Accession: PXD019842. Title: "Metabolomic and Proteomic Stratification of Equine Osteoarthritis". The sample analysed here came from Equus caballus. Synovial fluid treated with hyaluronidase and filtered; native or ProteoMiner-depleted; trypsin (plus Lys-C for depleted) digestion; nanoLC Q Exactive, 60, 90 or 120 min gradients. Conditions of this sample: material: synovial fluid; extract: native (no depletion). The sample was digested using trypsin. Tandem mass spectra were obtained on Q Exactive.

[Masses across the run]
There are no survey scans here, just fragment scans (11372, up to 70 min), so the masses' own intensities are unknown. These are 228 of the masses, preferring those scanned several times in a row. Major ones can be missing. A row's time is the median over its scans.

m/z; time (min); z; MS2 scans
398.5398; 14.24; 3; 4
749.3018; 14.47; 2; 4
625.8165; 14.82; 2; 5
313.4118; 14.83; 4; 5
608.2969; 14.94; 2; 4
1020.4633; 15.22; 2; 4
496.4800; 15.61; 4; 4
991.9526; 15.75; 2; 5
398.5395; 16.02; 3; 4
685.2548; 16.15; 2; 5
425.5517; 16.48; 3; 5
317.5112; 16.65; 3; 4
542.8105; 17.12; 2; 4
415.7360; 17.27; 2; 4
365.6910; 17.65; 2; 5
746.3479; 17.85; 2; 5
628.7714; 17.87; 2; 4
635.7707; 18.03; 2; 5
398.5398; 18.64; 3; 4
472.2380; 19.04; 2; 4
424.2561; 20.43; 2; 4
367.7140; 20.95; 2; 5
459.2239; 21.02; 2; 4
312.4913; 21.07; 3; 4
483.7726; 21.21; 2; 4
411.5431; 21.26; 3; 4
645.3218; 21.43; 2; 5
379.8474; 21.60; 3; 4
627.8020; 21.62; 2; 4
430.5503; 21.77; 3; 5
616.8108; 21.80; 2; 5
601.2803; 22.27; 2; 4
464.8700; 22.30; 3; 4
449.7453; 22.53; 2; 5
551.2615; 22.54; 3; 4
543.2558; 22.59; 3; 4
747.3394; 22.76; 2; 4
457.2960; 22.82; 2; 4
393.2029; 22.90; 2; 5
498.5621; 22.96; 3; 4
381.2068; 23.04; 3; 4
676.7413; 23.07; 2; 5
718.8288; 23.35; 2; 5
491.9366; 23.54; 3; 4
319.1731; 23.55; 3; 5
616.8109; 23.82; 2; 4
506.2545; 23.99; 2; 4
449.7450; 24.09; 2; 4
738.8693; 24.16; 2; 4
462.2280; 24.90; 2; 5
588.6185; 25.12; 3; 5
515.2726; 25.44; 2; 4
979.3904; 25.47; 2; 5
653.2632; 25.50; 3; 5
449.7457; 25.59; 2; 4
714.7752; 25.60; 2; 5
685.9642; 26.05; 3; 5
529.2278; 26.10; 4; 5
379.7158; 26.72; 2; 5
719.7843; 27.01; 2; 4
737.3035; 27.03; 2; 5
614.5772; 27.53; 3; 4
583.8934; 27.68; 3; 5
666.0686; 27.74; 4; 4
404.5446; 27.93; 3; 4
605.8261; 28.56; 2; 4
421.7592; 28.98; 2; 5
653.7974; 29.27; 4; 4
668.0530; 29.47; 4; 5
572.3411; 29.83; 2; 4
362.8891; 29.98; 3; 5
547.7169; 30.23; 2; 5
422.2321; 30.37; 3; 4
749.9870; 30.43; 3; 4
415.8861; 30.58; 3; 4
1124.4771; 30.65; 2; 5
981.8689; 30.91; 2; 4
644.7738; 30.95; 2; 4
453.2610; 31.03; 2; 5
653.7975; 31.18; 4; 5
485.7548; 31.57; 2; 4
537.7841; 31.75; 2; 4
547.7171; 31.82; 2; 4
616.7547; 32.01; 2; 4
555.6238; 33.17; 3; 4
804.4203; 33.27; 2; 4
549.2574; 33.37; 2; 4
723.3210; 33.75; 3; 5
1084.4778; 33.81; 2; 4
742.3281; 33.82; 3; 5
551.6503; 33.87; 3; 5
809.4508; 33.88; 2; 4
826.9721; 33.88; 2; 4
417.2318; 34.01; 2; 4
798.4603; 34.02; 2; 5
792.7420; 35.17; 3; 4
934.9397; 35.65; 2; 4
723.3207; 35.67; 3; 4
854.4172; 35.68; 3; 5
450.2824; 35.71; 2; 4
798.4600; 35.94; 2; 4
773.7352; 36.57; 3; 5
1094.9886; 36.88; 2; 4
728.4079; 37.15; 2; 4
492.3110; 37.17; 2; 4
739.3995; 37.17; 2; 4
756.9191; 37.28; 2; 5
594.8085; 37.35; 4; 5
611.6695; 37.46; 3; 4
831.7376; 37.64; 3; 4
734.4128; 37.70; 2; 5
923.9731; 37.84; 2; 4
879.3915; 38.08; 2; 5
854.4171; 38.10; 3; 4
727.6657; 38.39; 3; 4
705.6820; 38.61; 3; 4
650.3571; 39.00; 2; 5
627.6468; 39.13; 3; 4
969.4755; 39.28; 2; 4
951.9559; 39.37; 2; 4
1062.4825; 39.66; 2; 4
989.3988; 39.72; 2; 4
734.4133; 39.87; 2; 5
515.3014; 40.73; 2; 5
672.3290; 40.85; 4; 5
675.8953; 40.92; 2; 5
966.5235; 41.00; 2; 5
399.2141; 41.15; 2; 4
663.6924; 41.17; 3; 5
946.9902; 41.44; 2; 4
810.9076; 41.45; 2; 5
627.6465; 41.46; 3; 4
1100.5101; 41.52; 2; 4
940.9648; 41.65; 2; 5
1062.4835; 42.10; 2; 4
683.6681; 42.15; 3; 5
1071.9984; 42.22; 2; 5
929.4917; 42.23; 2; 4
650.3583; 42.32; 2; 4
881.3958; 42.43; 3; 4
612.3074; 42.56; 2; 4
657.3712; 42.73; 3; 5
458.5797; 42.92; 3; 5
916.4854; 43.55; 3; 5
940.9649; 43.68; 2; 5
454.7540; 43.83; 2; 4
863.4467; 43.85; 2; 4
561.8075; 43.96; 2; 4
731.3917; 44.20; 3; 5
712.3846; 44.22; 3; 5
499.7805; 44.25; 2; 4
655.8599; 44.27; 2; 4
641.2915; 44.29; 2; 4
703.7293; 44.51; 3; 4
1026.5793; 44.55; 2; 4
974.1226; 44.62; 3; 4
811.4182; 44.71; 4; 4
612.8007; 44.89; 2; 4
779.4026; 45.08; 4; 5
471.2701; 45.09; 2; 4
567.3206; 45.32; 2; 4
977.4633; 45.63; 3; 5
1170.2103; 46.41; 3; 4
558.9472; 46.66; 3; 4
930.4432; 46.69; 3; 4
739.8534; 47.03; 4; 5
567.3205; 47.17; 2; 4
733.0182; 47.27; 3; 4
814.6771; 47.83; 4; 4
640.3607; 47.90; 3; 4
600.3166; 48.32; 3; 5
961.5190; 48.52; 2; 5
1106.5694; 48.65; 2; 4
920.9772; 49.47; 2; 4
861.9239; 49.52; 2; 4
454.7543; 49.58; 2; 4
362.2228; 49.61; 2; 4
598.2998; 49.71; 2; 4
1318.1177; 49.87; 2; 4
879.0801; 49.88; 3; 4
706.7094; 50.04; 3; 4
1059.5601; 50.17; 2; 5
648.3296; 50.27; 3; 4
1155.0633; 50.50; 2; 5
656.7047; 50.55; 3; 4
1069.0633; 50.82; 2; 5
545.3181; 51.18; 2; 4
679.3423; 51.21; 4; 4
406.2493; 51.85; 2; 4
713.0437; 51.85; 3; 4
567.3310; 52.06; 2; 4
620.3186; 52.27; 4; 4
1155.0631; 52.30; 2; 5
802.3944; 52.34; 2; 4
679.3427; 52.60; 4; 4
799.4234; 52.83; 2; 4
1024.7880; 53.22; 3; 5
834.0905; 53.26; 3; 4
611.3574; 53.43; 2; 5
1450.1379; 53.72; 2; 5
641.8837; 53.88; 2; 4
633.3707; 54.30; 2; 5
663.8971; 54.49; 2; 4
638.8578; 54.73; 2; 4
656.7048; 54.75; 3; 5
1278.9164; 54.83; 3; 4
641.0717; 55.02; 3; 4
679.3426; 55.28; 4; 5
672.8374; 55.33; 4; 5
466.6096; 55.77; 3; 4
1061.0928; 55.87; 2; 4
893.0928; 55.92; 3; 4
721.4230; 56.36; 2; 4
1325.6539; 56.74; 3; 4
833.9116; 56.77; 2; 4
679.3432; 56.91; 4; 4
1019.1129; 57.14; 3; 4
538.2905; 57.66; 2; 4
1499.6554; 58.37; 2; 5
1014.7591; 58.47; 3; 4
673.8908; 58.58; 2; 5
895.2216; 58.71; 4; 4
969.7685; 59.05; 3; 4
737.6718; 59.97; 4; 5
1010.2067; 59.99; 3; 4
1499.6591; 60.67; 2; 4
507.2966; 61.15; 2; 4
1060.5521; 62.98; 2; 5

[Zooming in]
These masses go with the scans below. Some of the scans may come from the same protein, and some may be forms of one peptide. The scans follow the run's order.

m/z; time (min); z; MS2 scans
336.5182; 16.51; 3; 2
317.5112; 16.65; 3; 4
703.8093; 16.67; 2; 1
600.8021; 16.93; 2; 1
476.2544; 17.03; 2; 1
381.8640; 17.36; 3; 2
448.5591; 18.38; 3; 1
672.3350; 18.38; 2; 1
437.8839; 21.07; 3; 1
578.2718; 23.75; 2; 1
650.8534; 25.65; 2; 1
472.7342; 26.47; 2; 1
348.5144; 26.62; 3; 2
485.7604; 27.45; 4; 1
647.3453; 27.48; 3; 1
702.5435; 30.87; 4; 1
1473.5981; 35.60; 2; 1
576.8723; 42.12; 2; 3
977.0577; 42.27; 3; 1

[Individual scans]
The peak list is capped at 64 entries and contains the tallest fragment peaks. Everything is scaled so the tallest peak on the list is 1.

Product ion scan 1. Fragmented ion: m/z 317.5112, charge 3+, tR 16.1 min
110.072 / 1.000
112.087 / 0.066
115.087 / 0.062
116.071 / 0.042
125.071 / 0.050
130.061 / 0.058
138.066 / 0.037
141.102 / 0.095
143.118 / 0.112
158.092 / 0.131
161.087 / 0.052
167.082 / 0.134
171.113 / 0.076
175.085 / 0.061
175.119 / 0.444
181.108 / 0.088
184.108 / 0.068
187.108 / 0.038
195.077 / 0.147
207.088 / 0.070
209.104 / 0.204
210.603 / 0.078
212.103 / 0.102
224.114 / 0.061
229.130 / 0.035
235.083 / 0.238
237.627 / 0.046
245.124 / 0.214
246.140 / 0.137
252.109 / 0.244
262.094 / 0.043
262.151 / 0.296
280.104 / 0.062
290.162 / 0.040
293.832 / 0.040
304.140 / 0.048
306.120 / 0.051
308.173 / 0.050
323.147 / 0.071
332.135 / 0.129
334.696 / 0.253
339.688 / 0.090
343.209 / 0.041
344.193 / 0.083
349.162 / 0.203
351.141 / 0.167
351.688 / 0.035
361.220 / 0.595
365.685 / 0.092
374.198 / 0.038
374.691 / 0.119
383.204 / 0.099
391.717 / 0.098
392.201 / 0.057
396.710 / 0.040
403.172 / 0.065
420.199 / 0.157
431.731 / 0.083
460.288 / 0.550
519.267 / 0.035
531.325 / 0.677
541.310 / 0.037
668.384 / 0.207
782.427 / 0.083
Top hit: APNHAVVSR
Assignment confidence: 0.99
Competing matches: none in contention
Protein: Serotransferrin (TF, P27425)
Fragment annotation: 110.072 -> H immonium | 112.087 -> R-NH3 immonium | 141.102 -> a2 | 143.118 -> internal AV-CO | 158.092 -> y1-NH3 | 171.113 -> internal AV | 175.119 -> y1 | 181.108 -> internal HA-CO | 184.108 -> internal PN-CO | 187.108 -> internal VS | 209.104 -> internal HA | 210.603 -> b4++ | 212.103 -> internal PN | 224.114 -> internal NH-CO | 245.124 -> y2-NH3 | 252.109 -> internal NH | 262.151 -> y2 | 293.832 -> y8+++ | 308.173 -> internal HAV | 323.147 -> internal NHA | 334.696 -> y6++ | 343.209 -> y3-H2O | 344.193 -> y3-NH3 | 349.162 -> internal PNH | 361.220 -> y3 | 383.204 -> y7-NH3++ | 391.717 -> y7++ | 392.201 -> a4 | 403.172 -> b4-NH3 | 420.199 -> b4 | 431.731 -> y8-NH3++ | 460.288 -> y4 | 519.267 -> internal PNHAV | 531.325 -> y5 | 668.384 -> y6 | 782.427 -> y7

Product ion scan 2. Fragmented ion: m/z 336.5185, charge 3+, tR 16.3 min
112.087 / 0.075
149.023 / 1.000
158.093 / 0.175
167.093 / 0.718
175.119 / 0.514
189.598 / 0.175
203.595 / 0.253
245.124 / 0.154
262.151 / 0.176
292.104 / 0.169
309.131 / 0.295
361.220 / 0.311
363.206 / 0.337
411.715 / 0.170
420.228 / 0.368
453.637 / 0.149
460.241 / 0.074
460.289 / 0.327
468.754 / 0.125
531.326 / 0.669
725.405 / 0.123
Compared with scan 1, the neutral mass is about 57.02 Da heavier. The peaks in common include scan 1's y1, y2, y3, y4 and y5. Moved by the same mass, divided by the ion's charge: that scan's y6 to 725.405, y6++ to 363.206, y7++ to 420.228.
Top hit: APNH[+57.0215]AVVSR
Assignment confidence: 0.90
Competing matches: none in contention
Protein: Serotransferrin (TF, P27425)
Fragment annotation: 112.087 -> R-NH3 immonium | 158.093 -> y1-NH3 | 175.119 -> y1 | 245.124 -> y2-NH3 | 262.151 -> y2 | 309.131 -> internal NH[+57.0215] | 361.220 -> y3 | 363.206 -> y6++ | 411.715 -> y7-NH3++ | 420.228 -> y7++ | 460.241 -> y8-NH3++ | 460.289 -> y4 | 468.754 -> y8++ | 531.326 -> y5 | 725.405 -> y6

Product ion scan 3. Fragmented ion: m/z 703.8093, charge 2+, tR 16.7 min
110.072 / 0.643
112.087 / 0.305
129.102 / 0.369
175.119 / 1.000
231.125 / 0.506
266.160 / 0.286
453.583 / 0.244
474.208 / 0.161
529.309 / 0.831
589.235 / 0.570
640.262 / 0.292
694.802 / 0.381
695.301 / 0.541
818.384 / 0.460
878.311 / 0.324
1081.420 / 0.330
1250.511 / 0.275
Top hit: KHGEDC[+57.0215]EPAVSR + a sodium ion in place of a proton (+21.982 Da) (site open)
Assignment confidence: 0.40
Competing matches: none in contention
Protein: Histidine-rich glycoprotein (hrg, A0A915VF08), if the peptide is right
Fragment annotation: 110.072 -> H immonium | 112.087 -> R-NH3 immonium | 175.119 -> y1 | 266.160 -> b2 | 474.208 -> b4 | 529.309 -> y5 | 589.235 -> b5 | 694.802 -> precursor-H2O++ | 695.301 -> precursor-NH3++ | 818.384 -> y7 | 878.311 -> b7

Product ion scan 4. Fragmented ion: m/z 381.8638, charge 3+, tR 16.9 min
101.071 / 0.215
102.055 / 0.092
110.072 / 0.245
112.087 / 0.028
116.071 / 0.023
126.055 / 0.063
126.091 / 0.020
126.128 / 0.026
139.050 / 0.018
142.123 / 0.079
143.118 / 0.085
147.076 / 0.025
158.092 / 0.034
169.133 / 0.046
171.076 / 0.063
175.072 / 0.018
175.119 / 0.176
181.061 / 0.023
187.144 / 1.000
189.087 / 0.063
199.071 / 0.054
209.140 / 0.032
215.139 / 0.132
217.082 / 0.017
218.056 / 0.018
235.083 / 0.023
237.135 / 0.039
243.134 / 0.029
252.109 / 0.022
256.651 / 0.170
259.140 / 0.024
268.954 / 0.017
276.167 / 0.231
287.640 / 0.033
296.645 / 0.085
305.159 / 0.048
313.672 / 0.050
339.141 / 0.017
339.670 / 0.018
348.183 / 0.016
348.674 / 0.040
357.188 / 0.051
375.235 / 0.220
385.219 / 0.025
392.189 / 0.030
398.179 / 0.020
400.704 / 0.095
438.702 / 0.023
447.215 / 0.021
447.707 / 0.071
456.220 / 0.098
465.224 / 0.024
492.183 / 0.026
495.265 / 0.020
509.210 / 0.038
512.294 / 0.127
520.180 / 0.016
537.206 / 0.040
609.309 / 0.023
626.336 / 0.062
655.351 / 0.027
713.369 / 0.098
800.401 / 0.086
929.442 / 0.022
Top hit: TLESSNHVTR
Assignment confidence: 0.99
Competing matches: none in contention
Protein: Alpha-2-macroglobulin (A2M, F6RI47)
Fragment annotation: 102.055 -> E immonium | 110.072 -> H immonium | 112.087 -> R-NH3 immonium | 147.076 -> internal SS-CO | 158.092 -> y1-NH3 | 175.072 -> internal SS | 175.119 -> y1 | 187.144 -> a2 | 189.087 -> internal ES-CO | 199.071 -> internal ES-H2O | 209.140 -> internal HV-CO | 215.139 -> b2 | 217.082 -> internal ES | 237.135 -> internal HV | 243.134 -> internal LE | 252.109 -> internal NH | 256.651 -> y4++ | 259.140 -> y2-NH3 | 276.167 -> y2 | 305.159 -> y5-NH3++ | 313.672 -> y5++ | 339.141 -> internal SNH | 348.183 -> y6-H2O++ | 348.674 -> y6-NH3++ | 357.188 -> y6++ | 375.235 -> y3 | 392.189 -> y7-NH3++ | 400.704 -> y7++ | 456.220 -> y8-H2O++ | 465.224 -> y8++ | 495.265 -> y4-NH3 | 512.294 -> y4 | 609.309 -> y5-NH3 | 626.336 -> y5 | 713.369 -> y6 | 800.401 -> y7 | 929.442 -> y8

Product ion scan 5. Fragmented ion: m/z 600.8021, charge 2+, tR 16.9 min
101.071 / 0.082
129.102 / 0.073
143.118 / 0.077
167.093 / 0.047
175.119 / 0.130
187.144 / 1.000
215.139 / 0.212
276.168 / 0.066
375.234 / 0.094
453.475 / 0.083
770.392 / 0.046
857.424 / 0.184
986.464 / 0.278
Compared with scan 4, this peptide measures about 57.02 Da heavier. The peaks in common include scan 4's b2, y1, y2 and y3. Moved by the same mass: that scan's y6 to 770.392, y7 to 857.424, y8 to 986.464.
Top hit: TLESSNH[+57.0215]VTR
Assignment confidence: 0.70
Competing matches: none in contention
Protein: Alpha-2-macroglobulin (A2M, F6RI47), if the peptide is right
Fragment annotation: 175.119 -> y1 | 187.144 -> a2 | 215.139 -> b2 | 276.168 -> y2 | 375.234 -> y3 | 770.392 -> y6 | 857.424 -> y7 | 986.464 -> y8

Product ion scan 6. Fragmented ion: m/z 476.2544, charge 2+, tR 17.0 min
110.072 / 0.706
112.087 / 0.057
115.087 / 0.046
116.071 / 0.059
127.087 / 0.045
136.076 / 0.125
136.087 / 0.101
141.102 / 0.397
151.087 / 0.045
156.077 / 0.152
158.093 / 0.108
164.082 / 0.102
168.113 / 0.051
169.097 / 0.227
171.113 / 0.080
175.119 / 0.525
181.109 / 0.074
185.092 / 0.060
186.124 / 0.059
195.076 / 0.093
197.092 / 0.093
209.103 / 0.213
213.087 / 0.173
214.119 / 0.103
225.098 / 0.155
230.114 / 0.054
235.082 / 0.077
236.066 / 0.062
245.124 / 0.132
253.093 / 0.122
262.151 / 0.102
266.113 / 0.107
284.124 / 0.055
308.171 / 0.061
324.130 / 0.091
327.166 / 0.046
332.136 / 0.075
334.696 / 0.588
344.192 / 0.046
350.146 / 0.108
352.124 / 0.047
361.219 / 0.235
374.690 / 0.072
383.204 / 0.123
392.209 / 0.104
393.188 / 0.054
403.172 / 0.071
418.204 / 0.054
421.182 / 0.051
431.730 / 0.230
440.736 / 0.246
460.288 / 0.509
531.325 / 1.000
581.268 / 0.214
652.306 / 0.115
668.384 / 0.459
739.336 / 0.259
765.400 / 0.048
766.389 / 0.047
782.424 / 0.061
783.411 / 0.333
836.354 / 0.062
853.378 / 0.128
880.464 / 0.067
Against scan 1, the neutral mass is about 0.98 Da heavier. The peaks in common include that scan's y1, y2, y3, y4, y5, y6 and y6++. Moved by the same mass, divided by the ion's charge: that scan's b4 to 421.182, y7 to 783.411, y7++ to 392.209.
Top hit: APN[+0.9840]HAVVSR
Assignment confidence: 0.99
Competing matches: none in contention
Protein: Serotransferrin (TF, P27425)
Fragment annotation: 110.072 -> H immonium | 112.087 -> R-NH3 immonium | 141.102 -> a2 | 151.087 -> b2-H2O | 158.093 -> y1-NH3 | 169.097 -> b2 | 171.113 -> internal AV | 175.119 -> y1 | 181.109 -> internal HA-CO | 185.092 -> internal PN[+0.9840]-CO | 209.103 -> internal HA | 213.087 -> internal PN[+0.9840] | 225.098 -> internal N[+0.9840]H-CO | 245.124 -> y2-NH3 | 253.093 -> internal N[+0.9840]H | 262.151 -> y2 | 266.113 -> b3-H2O | 284.124 -> b3 | 308.171 -> internal HAV | 324.130 -> internal N[+0.9840]HA | 334.696 -> y6++ | 344.192 -> y3-NH3 | 350.146 -> internal PN[+0.9840]H | 361.219 -> y3 | 383.204 -> y7-H2O++ | 392.209 -> y7++ | 393.188 -> a4 | 403.172 -> b4-H2O | 421.182 -> b4 | 431.730 -> y8-H2O++ | 440.736 -> y8++ | 460.288 -> y4 | 531.325 -> y5 | 668.384 -> y6 | 765.400 -> y7-H2O | 766.389 -> y7-NH3 | 783.411 -> y7 | 880.464 -> y8

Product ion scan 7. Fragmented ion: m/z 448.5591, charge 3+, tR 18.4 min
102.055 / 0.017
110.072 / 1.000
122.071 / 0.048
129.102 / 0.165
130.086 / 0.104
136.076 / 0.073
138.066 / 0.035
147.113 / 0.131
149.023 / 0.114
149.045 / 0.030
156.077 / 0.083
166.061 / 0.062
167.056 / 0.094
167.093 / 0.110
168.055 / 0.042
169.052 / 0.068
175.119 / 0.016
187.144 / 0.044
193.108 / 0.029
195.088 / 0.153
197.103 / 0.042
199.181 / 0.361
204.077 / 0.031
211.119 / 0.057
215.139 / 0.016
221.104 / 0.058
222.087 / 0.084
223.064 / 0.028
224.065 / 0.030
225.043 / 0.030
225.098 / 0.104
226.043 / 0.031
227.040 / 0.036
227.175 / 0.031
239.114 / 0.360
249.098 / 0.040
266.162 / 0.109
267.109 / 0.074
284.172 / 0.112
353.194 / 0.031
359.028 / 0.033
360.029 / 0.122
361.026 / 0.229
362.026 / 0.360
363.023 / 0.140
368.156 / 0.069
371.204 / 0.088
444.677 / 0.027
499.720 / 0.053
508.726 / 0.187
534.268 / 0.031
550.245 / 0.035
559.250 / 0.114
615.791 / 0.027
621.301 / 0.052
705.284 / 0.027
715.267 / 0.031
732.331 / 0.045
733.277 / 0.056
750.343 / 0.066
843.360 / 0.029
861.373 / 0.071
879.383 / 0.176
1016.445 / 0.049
Top hit: LITHEESYSHK
Assignment confidence: 0.99
Competing matches: none in contention
Protein: Complement factor H (CFH, F7E3H8)
Fragment annotation: 102.055 -> E immonium | 110.072 -> H immonium | 129.102 -> y1-H2O | 130.086 -> y1-NH3 | 136.076 -> Y immonium | 147.113 -> y1 | 187.144 -> internal IT-CO | 197.103 -> internal SH-CO | 199.181 -> a2 | 211.119 -> internal TH-CO | 215.139 -> internal IT | 221.104 -> internal TH-H2O | 225.098 -> internal SH | 227.175 -> b2 | 239.114 -> internal TH | 249.098 -> internal HE-H2O | 266.162 -> y2-H2O | 267.109 -> internal HE | 284.172 -> y2 | 353.194 -> y3-H2O | 368.156 -> internal THE | 371.204 -> y3 | 499.720 -> y8-H2O++ | 508.726 -> y8++ | 534.268 -> y4 | 550.245 -> y9-H2O++ | 559.250 -> y9++ | 615.791 -> y10++ | 621.301 -> y5 | 732.331 -> y6-H2O | 750.343 -> y6 | 861.373 -> y7-H2O | 879.383 -> y7 | 1016.445 -> y8

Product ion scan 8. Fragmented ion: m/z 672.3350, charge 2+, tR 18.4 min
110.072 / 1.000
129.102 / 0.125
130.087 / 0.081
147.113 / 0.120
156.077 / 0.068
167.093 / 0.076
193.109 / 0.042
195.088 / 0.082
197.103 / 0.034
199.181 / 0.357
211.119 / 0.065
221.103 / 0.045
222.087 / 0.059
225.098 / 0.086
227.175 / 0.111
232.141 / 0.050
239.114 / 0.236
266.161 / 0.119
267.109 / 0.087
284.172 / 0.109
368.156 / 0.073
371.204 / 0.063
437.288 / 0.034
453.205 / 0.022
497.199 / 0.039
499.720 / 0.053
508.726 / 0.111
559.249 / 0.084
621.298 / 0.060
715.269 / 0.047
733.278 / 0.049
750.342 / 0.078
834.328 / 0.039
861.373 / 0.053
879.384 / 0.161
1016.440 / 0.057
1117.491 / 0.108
Same neutral mass as scan 7, at another charge and at about the same time. The peaks in common include scan 7's y2, y3, y5, y6, y7, y8, y8++ and y9++.
Top hit: LITHEESYSHK
Assignment confidence: 0.99
Competing matches: none in contention
Protein: Complement factor H (CFH, F7E3H8)
Fragment annotation: 110.072 -> H immonium | 129.102 -> y1-H2O | 130.087 -> y1-NH3 | 147.113 -> y1 | 197.103 -> internal SH-CO | 199.181 -> a2 | 211.119 -> internal TH-CO | 221.103 -> internal TH-H2O | 225.098 -> internal SH | 227.175 -> b2 | 239.114 -> internal TH | 266.161 -> y2-H2O | 267.109 -> internal HE | 284.172 -> y2 | 368.156 -> internal THE | 371.204 -> y3 | 497.199 -> internal THEE | 499.720 -> y8-H2O++ | 508.726 -> y8++ | 559.249 -> y9++ | 621.298 -> y5 | 750.342 -> y6 | 861.373 -> y7-H2O | 879.384 -> y7 | 1016.440 -> y8 | 1117.491 -> y9

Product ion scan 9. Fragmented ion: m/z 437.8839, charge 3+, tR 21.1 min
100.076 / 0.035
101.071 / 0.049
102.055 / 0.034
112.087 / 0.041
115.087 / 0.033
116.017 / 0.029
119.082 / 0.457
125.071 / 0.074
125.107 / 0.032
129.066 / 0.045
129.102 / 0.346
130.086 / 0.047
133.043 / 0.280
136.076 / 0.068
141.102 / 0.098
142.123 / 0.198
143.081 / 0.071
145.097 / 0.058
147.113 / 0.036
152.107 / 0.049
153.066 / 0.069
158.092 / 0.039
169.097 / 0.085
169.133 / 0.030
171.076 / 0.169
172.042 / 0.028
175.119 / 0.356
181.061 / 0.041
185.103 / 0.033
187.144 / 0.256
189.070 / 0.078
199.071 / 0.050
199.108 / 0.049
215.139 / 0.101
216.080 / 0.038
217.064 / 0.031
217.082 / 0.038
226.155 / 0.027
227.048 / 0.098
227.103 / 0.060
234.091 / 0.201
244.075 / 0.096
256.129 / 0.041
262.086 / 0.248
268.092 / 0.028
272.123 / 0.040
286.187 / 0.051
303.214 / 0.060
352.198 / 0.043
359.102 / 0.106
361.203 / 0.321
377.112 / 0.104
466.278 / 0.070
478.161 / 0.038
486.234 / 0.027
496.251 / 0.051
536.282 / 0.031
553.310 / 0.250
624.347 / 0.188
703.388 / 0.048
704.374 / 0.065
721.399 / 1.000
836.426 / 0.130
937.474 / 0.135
Top hit: ITC[+57.0215]TDPASYKR
Assignment confidence: 0.99
Competing matches: none in contention
Protein: Aggrecan core protein (ACAN, F7C3C6)
Fragment annotation: 112.087 -> R-NH3 immonium | 133.043 -> C(cam) immonium | 136.076 -> Y immonium | 141.102 -> internal PA-CO | 158.092 -> y1-NH3 | 169.097 -> internal PA | 175.119 -> y1 | 187.144 -> a2 | 199.071 -> internal TD-H2O | 215.139 -> b2 | 217.082 -> internal TD | 234.091 -> internal TC[+57.0215]-CO | 244.075 -> internal TC[+57.0215]-H2O | 256.129 -> internal PAS | 262.086 -> internal TC[+57.0215] | 286.187 -> y2-NH3 | 303.214 -> y2 | 352.198 -> y6-H2O++ | 359.102 -> internal C[+57.0215]TD-H2O | 361.203 -> y6++ | 377.112 -> internal C[+57.0215]TD | 466.278 -> y3 | 478.161 -> internal TC[+57.0215]TD | 536.282 -> y4-NH3 | 553.310 -> y4 | 624.347 -> y5 | 703.388 -> y6-H2O | 704.374 -> y6-NH3 | 721.399 -> y6 | 836.426 -> y7 | 937.474 -> y8

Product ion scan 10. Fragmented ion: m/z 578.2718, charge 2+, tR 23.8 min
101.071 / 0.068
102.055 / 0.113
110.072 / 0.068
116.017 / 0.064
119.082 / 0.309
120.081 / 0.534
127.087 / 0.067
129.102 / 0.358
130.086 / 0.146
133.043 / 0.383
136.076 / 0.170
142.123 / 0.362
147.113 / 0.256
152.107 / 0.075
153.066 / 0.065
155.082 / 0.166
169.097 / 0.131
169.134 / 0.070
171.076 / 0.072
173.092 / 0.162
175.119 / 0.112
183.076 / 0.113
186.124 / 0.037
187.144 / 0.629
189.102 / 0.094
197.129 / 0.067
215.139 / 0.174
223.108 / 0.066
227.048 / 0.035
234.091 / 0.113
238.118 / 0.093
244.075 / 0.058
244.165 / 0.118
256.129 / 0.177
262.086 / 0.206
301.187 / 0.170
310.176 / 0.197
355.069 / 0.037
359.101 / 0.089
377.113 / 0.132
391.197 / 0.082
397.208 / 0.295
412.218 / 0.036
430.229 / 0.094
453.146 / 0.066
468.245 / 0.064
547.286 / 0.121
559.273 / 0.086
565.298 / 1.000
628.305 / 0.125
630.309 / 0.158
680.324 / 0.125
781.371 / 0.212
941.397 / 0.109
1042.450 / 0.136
Relative to scan 9, the neutral mass is about 156.10 Da lighter. Recurring here: that scan's b2. Moved by the same mass: scan 9's y2 to 147.113 (y1 here), y3 to 310.176 (y2 here), y4 to 397.208 (y3 here), y5 to 468.245 (y4 here), y6 to 565.298 (y5 here).
Top hit: ITC[+57.0215]TDPASYK
Assignment confidence: 0.99
Competing matches: none in contention
Protein: Aggrecan core protein (ACAN, F7C3C6)
Fragment annotation: 129.102 -> y1-H2O | 130.086 -> y1-NH3 | 133.043 -> C(cam) immonium | 136.076 -> Y immonium | 147.113 -> y1 | 169.097 -> internal PA | 187.144 -> a2 | 197.129 -> b2-H2O | 215.139 -> b2 | 234.091 -> internal TC[+57.0215]-CO | 238.118 -> internal PAS-H2O | 244.075 -> internal TC[+57.0215]-H2O | 256.129 -> internal PAS | 262.086 -> internal TC[+57.0215] | 310.176 -> y2 | 359.101 -> internal C[+57.0215]TD-H2O | 377.113 -> internal C[+57.0215]TD | 397.208 -> y3 | 468.245 -> y4 | 547.286 -> y5-H2O | 565.298 -> y5 | 680.324 -> y6 | 781.371 -> y7 | 941.397 -> y8 | 1042.450 -> y9

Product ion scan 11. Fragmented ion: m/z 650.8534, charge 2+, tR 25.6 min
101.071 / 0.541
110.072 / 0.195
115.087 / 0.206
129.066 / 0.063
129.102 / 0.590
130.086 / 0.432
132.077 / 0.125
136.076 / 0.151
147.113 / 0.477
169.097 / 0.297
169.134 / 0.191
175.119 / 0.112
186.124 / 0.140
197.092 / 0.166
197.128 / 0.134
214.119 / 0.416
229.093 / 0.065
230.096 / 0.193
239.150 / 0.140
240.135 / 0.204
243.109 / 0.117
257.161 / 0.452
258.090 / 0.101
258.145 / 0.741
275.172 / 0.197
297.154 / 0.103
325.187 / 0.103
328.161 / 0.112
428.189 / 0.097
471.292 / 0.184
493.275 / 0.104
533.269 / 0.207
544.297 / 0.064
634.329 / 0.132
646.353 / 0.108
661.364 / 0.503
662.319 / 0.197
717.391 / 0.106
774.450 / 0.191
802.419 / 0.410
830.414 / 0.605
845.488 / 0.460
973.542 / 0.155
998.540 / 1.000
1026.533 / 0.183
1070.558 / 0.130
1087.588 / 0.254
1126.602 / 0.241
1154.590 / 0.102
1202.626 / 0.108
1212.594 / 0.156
Top hit: NVQRK[+162.0528]THAGK
Assignment confidence: 0.35
Competing matches: none in contention
Protein: Titin (TTN, A0A5F5PKC5), if the peptide is right
Fragment annotation: 101.071 -> Q immonium | 110.072 -> H immonium | 129.102 -> y1-H2O | 130.086 -> y1-NH3 | 147.113 -> y1 | 186.124 -> a2 | 197.092 -> b2-NH3 | 214.119 -> b2 | 257.161 -> y3-H2O | 258.145 -> y3-NH3 | 275.172 -> y3 | 544.297 -> y8++ | 998.540 -> a7 | 1026.533 -> b7 | 1070.558 -> y8-NH3 | 1087.588 -> y8 | 1126.602 -> a9 | 1154.590 -> b9

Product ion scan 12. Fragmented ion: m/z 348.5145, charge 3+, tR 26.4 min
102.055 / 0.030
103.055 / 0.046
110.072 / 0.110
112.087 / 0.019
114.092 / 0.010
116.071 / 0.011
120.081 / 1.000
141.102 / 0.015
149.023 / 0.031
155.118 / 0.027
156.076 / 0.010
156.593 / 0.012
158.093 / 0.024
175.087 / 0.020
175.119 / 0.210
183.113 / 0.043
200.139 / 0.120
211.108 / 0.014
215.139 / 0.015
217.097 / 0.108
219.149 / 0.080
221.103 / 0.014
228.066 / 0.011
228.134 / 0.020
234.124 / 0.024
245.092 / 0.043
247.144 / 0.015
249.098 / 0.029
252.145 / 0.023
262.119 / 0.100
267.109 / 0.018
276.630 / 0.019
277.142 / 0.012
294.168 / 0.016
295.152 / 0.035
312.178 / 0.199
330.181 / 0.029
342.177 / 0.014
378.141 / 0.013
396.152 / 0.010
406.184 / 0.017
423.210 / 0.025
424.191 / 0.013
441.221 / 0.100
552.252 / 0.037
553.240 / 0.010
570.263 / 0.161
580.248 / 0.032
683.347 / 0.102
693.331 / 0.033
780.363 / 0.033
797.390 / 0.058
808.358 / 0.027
Top hit: VFNLEEHR
Assignment confidence: 0.99
Competing matches: none in contention
Protein: Histidine-rich glycoprotein (hrg, A0A915VF08)
Fragment annotation: 102.055 -> E immonium | 110.072 -> H immonium | 112.087 -> R-NH3 immonium | 120.081 -> F immonium | 156.593 -> y2++ | 158.093 -> y1-NH3 | 175.119 -> y1 | 200.139 -> internal NL-CO | 219.149 -> a2 | 228.134 -> internal NL | 234.124 -> internal FN-CO | 247.144 -> b2 | 249.098 -> internal EH-H2O | 262.119 -> internal FN | 267.109 -> internal EH | 276.630 -> y4-H2O++ | 294.168 -> y2-H2O | 295.152 -> y2-NH3 | 312.178 -> y2 | 342.177 -> y5++ | 378.141 -> internal EEH-H2O | 396.152 -> internal EEH | 423.210 -> y3-H2O | 424.191 -> y3-NH3 | 441.221 -> y3 | 552.252 -> y4-H2O | 553.240 -> y4-NH3 | 570.263 -> y4 | 683.347 -> y5 | 780.363 -> y6-NH3 | 797.390 -> y6

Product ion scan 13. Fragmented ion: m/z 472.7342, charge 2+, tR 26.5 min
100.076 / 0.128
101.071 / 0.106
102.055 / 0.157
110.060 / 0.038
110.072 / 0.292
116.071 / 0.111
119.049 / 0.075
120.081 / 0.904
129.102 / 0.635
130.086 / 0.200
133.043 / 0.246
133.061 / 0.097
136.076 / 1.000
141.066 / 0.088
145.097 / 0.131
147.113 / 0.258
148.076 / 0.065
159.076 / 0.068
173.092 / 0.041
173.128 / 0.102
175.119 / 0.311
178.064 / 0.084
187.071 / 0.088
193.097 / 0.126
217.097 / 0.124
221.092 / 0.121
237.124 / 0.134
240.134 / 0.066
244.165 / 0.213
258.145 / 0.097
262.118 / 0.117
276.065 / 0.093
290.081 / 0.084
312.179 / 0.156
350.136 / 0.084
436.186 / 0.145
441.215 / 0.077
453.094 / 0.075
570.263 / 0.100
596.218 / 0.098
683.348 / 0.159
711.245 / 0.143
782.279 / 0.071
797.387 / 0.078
Compared with scan 12, the neutral mass is about 99.07 Da lighter. Shared peaks include scan 12's y1, y2, y3, y4, y5 and y6.
Top hit: FNLEEHR
Assignment confidence: 0.99
Competing matches: none in contention
Protein: Histidine-rich glycoprotein (hrg, A0A915VF08)
Fragment annotation: 102.055 -> E immonium | 110.072 -> H immonium | 120.081 -> F immonium | 175.119 -> y1 | 262.118 -> b2 | 312.179 -> y2 | 441.215 -> y3 | 570.263 -> y4 | 683.348 -> y5 | 797.387 -> y6

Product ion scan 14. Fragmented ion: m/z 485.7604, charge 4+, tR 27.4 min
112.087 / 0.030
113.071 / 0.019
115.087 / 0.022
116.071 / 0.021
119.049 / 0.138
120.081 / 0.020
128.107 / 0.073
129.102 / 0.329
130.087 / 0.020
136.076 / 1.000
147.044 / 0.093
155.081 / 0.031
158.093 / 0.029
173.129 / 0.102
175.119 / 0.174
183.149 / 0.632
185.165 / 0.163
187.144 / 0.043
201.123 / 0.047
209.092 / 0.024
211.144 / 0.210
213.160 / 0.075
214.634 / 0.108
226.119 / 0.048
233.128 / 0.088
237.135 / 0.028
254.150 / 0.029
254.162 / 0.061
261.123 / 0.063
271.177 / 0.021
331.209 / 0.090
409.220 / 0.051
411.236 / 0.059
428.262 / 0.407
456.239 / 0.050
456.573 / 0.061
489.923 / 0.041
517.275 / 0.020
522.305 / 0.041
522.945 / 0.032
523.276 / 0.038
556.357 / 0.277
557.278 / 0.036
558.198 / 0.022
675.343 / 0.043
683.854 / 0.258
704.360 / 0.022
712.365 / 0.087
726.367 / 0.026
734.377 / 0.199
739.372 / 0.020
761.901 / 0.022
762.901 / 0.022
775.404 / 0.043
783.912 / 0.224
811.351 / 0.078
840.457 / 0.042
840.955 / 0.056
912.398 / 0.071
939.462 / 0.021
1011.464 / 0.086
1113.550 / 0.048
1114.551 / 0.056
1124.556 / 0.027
Top hit: YPIVTPRPAC[+57.0215]GGDKPGVR
Assignment confidence: 0.99
Competing matches: none in contention
Protein: Aggrecan core protein (ACAN, F7C3C6)
Fragment annotation: 112.087 -> R-NH3 immonium | 136.076 -> Y immonium | 155.081 -> internal PG | 158.093 -> y1-NH3 | 173.129 -> internal VT-CO | 175.119 -> y1 | 183.149 -> internal PI-CO | 185.165 -> internal IV-CO | 201.123 -> internal VT | 211.144 -> internal PI | 213.160 -> internal IV | 214.634 -> y4++ | 233.128 -> a2 | 254.150 -> internal PGV | 254.162 -> internal PR | 261.123 -> b2 | 331.209 -> y3 | 411.236 -> y4-NH3 | 428.262 -> y4 | 456.239 -> y13+++ | 456.573 -> y13+++ isotope | 489.923 -> y14+++ | 522.945 -> y15+++ | 523.276 -> y15+++ isotope | 556.357 -> y5 | 557.278 -> y11++ | 558.198 -> internal PAC[+57.0215]GGD | 675.343 -> y13-NH3++ | 683.854 -> y13++ | 734.377 -> y14++ | 775.404 -> y15-NH3++ | 783.912 -> y15++ | 840.457 -> y16++ | 840.955 -> y16++ isotope | 1113.550 -> y11 | 1114.551 -> y11 isotope

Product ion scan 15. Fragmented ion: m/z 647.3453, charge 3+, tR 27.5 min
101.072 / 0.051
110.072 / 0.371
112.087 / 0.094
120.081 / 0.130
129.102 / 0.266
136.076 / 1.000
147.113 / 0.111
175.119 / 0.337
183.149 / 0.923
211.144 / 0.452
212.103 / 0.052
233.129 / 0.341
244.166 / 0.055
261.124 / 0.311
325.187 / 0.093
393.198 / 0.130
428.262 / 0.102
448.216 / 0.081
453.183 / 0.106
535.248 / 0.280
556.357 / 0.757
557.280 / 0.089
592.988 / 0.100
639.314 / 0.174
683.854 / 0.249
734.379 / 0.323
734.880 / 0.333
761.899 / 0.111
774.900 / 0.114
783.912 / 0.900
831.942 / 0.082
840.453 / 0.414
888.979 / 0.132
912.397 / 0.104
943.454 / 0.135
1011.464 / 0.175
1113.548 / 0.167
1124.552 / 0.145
The same neutral mass as scan 14, in a different charge state and at about the same time. Shared peaks include scan 14's y4, y5, y11, y11++, y13++, y14++, y15++ and y16++.
Top hit: YPIVTPRPAC[+57.0215]GGDKPGVR
Assignment confidence: 0.99
Competing matches: none in contention
Protein: Aggrecan core protein (ACAN, F7C3C6)
Fragment annotation: 112.087 -> R-NH3 immonium | 136.076 -> Y immonium | 175.119 -> y1 | 183.149 -> internal PI-CO | 211.144 -> internal PI | 233.129 -> a2 | 261.124 -> b2 | 428.262 -> y4 | 556.357 -> y5 | 557.280 -> y11++ | 592.988 -> y17+++ | 683.854 -> y13++ | 734.379 -> y14++ | 734.880 -> y14++ isotope | 774.900 -> y15-H2O++ | 783.912 -> y15++ | 831.942 -> y16-NH3++ | 840.453 -> y16++ | 888.979 -> y17++ | 1113.548 -> y11

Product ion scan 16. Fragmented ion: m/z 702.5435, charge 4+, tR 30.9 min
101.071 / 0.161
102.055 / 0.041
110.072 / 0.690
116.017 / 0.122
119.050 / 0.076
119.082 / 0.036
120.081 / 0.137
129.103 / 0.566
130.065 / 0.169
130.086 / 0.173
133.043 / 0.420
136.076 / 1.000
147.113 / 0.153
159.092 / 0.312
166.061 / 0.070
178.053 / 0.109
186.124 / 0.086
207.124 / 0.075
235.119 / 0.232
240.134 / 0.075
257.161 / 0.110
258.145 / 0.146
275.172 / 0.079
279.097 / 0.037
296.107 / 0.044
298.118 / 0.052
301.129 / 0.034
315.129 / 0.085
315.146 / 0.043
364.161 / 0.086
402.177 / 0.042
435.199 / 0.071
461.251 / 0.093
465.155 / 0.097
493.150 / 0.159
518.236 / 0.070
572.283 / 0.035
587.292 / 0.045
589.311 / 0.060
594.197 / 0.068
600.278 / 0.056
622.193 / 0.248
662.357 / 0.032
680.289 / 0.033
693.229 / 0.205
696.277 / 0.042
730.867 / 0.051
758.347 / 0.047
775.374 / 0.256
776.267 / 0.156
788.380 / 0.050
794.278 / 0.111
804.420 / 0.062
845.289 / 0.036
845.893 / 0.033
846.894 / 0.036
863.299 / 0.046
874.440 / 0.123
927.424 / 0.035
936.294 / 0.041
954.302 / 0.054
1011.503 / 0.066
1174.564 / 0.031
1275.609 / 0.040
Top hit: C[+39.9949]DPHEATC[+57.0215]YDDGKTYHVGEQWQK
Assignment confidence: 0.70
Competing matches: none in contention
Protein: Fibronectin (FN1, Q28377), if the peptide is right
Fragment annotation: 101.071 -> Q immonium | 102.055 -> E immonium | 110.072 -> H immonium | 116.017 -> a1 | 129.103 -> y1-H2O | 130.086 -> y1-NH3 | 133.043 -> C(cam) immonium | 136.076 -> Y immonium | 147.113 -> y1 | 159.092 -> W immonium | 186.124 -> internal GK | 207.124 -> internal PH-CO | 235.119 -> internal PH | 257.161 -> y2-H2O | 258.145 -> y2-NH3 | 275.172 -> y2 | 279.097 -> internal YD | 301.129 -> internal YH | 315.129 -> internal GEQ | 315.146 -> internal QW | 364.161 -> internal PHE | 402.177 -> internal TYH | 435.199 -> internal PHEA | 461.251 -> y3 | 465.155 -> a4 | 493.150 -> b4 | 572.283 -> y4-NH3 | 589.311 -> y4 | 594.197 -> a5 | 622.193 -> b5 | 693.229 -> b6 | 696.277 -> internal PHEATC[+57.0215] | 730.867 -> y12++ | 758.347 -> y6-NH3 | 775.374 -> y6 | 776.267 -> b7-H2O | 788.380 -> y13++ | 794.278 -> b7 | 845.893 -> y14++ | 874.440 -> y7 | 927.424 -> y15++ | 936.294 -> b8-H2O | 954.302 -> b8 | 1011.503 -> y8 | 1174.564 -> y9 | 1275.609 -> y10

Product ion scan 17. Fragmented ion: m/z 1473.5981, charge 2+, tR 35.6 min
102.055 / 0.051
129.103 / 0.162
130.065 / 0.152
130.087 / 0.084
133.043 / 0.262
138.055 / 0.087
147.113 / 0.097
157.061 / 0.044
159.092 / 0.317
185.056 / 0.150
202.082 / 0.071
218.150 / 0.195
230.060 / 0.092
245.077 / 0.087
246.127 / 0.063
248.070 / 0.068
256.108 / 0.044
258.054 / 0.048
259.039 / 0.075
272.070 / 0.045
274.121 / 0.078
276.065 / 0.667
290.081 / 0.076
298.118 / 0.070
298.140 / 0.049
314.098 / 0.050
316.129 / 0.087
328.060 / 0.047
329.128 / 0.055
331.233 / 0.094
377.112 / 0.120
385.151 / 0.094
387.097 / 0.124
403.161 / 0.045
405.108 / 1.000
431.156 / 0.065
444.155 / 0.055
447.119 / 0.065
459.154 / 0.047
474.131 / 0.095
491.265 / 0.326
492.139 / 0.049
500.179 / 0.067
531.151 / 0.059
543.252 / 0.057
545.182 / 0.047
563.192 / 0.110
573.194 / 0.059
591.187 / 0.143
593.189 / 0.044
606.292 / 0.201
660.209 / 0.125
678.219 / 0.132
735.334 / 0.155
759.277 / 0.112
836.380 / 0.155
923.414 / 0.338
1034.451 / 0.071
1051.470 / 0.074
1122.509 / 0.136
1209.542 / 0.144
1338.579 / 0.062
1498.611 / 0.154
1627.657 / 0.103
Top hit: C[+57.0215]DEWSVNSGGNIEC[+57.0215]ESAQSTEDC[+57.0215]IAK
Assignment confidence: 0.99
Competing matches: none in contention
Protein: Serotransferrin (TF, P27425)
Fragment annotation: 102.055 -> E immonium | 129.103 -> y1-H2O | 130.087 -> y1-NH3 | 133.043 -> a1 | 147.113 -> y1 | 159.092 -> W immonium | 202.082 -> internal NS | 218.150 -> y2 | 245.077 -> internal DE | 248.070 -> a2 | 256.108 -> internal WS-H2O | 258.054 -> b2-H2O | 272.070 -> internal EC[+57.0215]-H2O | 274.121 -> internal WS | 276.065 -> b2 | 290.081 -> internal EC[+57.0215] | 298.118 -> internal EW-H2O | 316.129 -> internal EW | 331.233 -> y3 | 377.112 -> a3 | 385.151 -> internal EWS-H2O | 387.097 -> b3-H2O | 403.161 -> internal EWS | 405.108 -> b3 | 431.156 -> internal DEW | 491.265 -> y4 | 563.192 -> a4 | 591.187 -> b4 | 606.292 -> y5 | 660.209 -> b5-H2O | 678.219 -> b5 | 735.334 -> y6 | 759.277 -> b6-H2O | 836.380 -> y7 | 923.414 -> y8 | 1034.451 -> y9-NH3 | 1051.470 -> y9 | 1122.509 -> y10 | 1209.542 -> y11 | 1338.579 -> y12 | 1498.611 -> y13 | 1627.657 -> y14

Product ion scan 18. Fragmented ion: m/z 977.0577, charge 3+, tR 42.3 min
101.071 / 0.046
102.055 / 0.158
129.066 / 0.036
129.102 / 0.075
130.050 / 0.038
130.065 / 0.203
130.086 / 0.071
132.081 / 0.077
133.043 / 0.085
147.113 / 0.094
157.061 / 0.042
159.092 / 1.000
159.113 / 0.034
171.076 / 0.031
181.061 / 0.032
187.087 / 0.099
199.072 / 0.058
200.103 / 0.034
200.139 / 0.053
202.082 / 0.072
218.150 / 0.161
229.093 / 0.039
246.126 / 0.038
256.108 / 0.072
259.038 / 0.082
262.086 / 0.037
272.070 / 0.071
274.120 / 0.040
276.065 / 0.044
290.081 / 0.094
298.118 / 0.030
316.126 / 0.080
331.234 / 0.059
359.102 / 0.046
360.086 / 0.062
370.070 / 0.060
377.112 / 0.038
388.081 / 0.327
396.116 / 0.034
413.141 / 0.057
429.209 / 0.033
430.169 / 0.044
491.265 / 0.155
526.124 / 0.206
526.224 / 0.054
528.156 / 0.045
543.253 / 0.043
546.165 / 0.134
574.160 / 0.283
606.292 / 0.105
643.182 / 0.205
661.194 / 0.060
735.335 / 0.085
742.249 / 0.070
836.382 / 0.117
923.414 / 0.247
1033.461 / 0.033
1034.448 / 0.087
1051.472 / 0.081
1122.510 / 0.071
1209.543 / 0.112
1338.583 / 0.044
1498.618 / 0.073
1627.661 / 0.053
Compared with scan 17, this peptide measures about 17.03 Da lighter. Shared peaks include that scan's y7, y8, y9, y10, y11, y12, y13 and y14. Shifted by that mass: scan 17's b2 to 259.038, b3 to 388.081, b4 to 574.160, b5 to 661.194.
Top hit: C[+39.9949]DEWSVNSGGNIEC[+57.0215]ESAQSTEDC[+57.0215]IAK
Assignment confidence: 0.75
Competing matches: none in contention
Protein: Serotransferrin (TF, P27425), if the peptide is right
Fragment annotation: 101.071 -> Q immonium | 102.055 -> E immonium | 129.102 -> y1-H2O | 130.086 -> y1-NH3 | 133.043 -> C(cam) immonium | 147.113 -> y1 | 159.092 -> W immonium | 200.103 -> internal AQ | 200.139 -> y2-H2O | 202.082 -> internal NS | 218.150 -> y2 | 229.093 -> internal GGN | 256.108 -> internal WS-H2O | 259.038 -> b2 | 262.086 -> internal EC[+57.0215]-CO | 272.070 -> internal EC[+57.0215]-H2O | 274.120 -> internal WS | 276.065 -> internal DC[+57.0215] | 290.081 -> internal EC[+57.0215] | 316.126 -> internal NSGG | 331.234 -> y3 | 359.102 -> internal C[+57.0215]ES-H2O | 360.086 -> a3 | 370.070 -> b3-H2O | 377.112 -> internal C[+57.0215]ES | 388.081 -> b3 | 491.265 -> y4 | 546.165 -> a4 | 574.160 -> b4 | 606.292 -> y5 | 643.182 -> b5-H2O | 661.194 -> b5 | 735.335 -> y6 | 742.249 -> b6-H2O | 836.382 -> y7 | 923.414 -> y8 | 1033.461 -> y9-H2O | 1034.448 -> y9-NH3 | 1051.472 -> y9 | 1122.510 -> y10 | 1209.543 -> y11 | 1338.583 -> y12 | 1498.618 -> y13 | 1627.661 -> y14

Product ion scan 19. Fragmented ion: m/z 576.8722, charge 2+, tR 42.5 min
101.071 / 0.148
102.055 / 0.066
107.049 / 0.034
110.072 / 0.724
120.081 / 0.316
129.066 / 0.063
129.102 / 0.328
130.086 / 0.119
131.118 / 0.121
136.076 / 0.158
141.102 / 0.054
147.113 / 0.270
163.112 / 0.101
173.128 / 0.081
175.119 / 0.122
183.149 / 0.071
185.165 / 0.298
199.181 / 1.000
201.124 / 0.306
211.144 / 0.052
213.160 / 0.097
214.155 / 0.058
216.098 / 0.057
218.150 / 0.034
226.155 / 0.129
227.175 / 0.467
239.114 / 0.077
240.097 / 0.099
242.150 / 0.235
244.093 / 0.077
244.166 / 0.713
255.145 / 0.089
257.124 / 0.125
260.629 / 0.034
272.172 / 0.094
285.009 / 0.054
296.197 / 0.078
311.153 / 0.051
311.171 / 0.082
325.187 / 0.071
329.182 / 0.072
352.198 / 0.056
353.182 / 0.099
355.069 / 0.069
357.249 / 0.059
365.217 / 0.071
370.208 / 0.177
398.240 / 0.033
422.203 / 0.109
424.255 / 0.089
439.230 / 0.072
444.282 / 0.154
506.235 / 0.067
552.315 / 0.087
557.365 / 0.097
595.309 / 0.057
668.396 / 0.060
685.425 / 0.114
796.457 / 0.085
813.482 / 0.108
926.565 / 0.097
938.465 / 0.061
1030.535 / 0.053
Top hit: LLLQQISLPK
Assignment confidence: 0.99
Competing matches: none in contention
Protein: Alpha-2-macroglobulin (A2M, F6RI47)
Fragment annotation: 101.071 -> Q immonium | 129.102 -> y1-H2O | 130.086 -> y1-NH3 | 147.113 -> y1 | 199.181 -> a2 | 226.155 -> y2-H2O | 227.175 -> b2 | 244.166 -> y2 | 311.171 -> internal QIS-H2O | 329.182 -> internal QIS | 357.249 -> y3 | 370.208 -> internal LQQ | 398.240 -> y7-H2O++ | 444.282 -> y4 | 557.365 -> y5 | 668.396 -> y6-NH3 | 685.425 -> y6 | 796.457 -> y7-NH3 | 813.482 -> y7 | 926.565 -> y8

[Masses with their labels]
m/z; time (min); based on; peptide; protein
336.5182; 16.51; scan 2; APNH[+57.0215]AVVSR; TF
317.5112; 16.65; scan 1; APNHAVVSR; TF
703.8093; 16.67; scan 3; KHGEDC[+57.0215]EPAVSR with a sodium ion in place of a proton (+21.982 Da); the site is not settled (only a guess); hrg, if the peptide is right
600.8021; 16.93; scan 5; TLESSNH[+57.0215]VTR (uncertain); A2M, if the peptide is right
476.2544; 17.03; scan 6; APN[+0.9840]HAVVSR; TF
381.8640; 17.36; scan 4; TLESSNHVTR; A2M
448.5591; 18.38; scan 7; LITHEESYSHK; CFH
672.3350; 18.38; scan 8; LITHEESYSHK; CFH
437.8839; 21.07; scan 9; ITC[+57.0215]TDPASYKR; ACAN
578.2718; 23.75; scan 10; ITC[+57.0215]TDPASYK; ACAN
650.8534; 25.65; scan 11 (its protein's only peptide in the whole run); NVQRK[+162.0528]THAGK (only a guess); TTN, if the peptide is right (rests on one peptide)
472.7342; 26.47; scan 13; FNLEEHR; hrg
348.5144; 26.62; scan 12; VFNLEEHR; hrg
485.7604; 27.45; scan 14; YPIVTPRPAC[+57.0215]GGDKPGVR; ACAN
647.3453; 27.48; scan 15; YPIVTPRPAC[+57.0215]GGDKPGVR; ACAN
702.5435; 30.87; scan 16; C[+39.9949]DPHEATC[+57.0215]YDDGKTYHVGEQWQK (uncertain); FN1, if the peptide is right
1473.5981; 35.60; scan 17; C[+57.0215]DEWSVNSGGNIEC[+57.0215]ESAQSTEDC[+57.0215]IAK; TF
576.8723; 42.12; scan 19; LLLQQISLPK; A2M
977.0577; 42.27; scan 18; C[+39.9949]DEWSVNSGGNIEC[+57.0215]ESAQSTEDC[+57.0215]IAK (uncertain); TF, if the peptide is right

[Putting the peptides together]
- Scans 1, 2, 6 and 17: 2 peptides of Serotransferrin (TF, P27425). These scans cover residues 376-401 and 609-617 of its 706 residues. Scan 18 may belong here too.
- Scans 4 and 19: 2 peptides of Alpha-2-macroglobulin (A2M, F6RI47). These scans cover residues 1300-1309 and 1400-1409 of its 1476 residues. Scan 5 may belong here too.
- Scans 9, 10, 14 and 15: 3 peptides of Aggrecan core protein (ACAN, F7C3C6). These scans cover residues 640-657 and 2636-2646 of its 2665 residues.
- Scans 12 and 13: 2 peptides of Histidine-rich glycoprotein (hrg, A0A915VF08). These scans cover residues 246-253 of its 509 residues. Scan 3 may belong here too.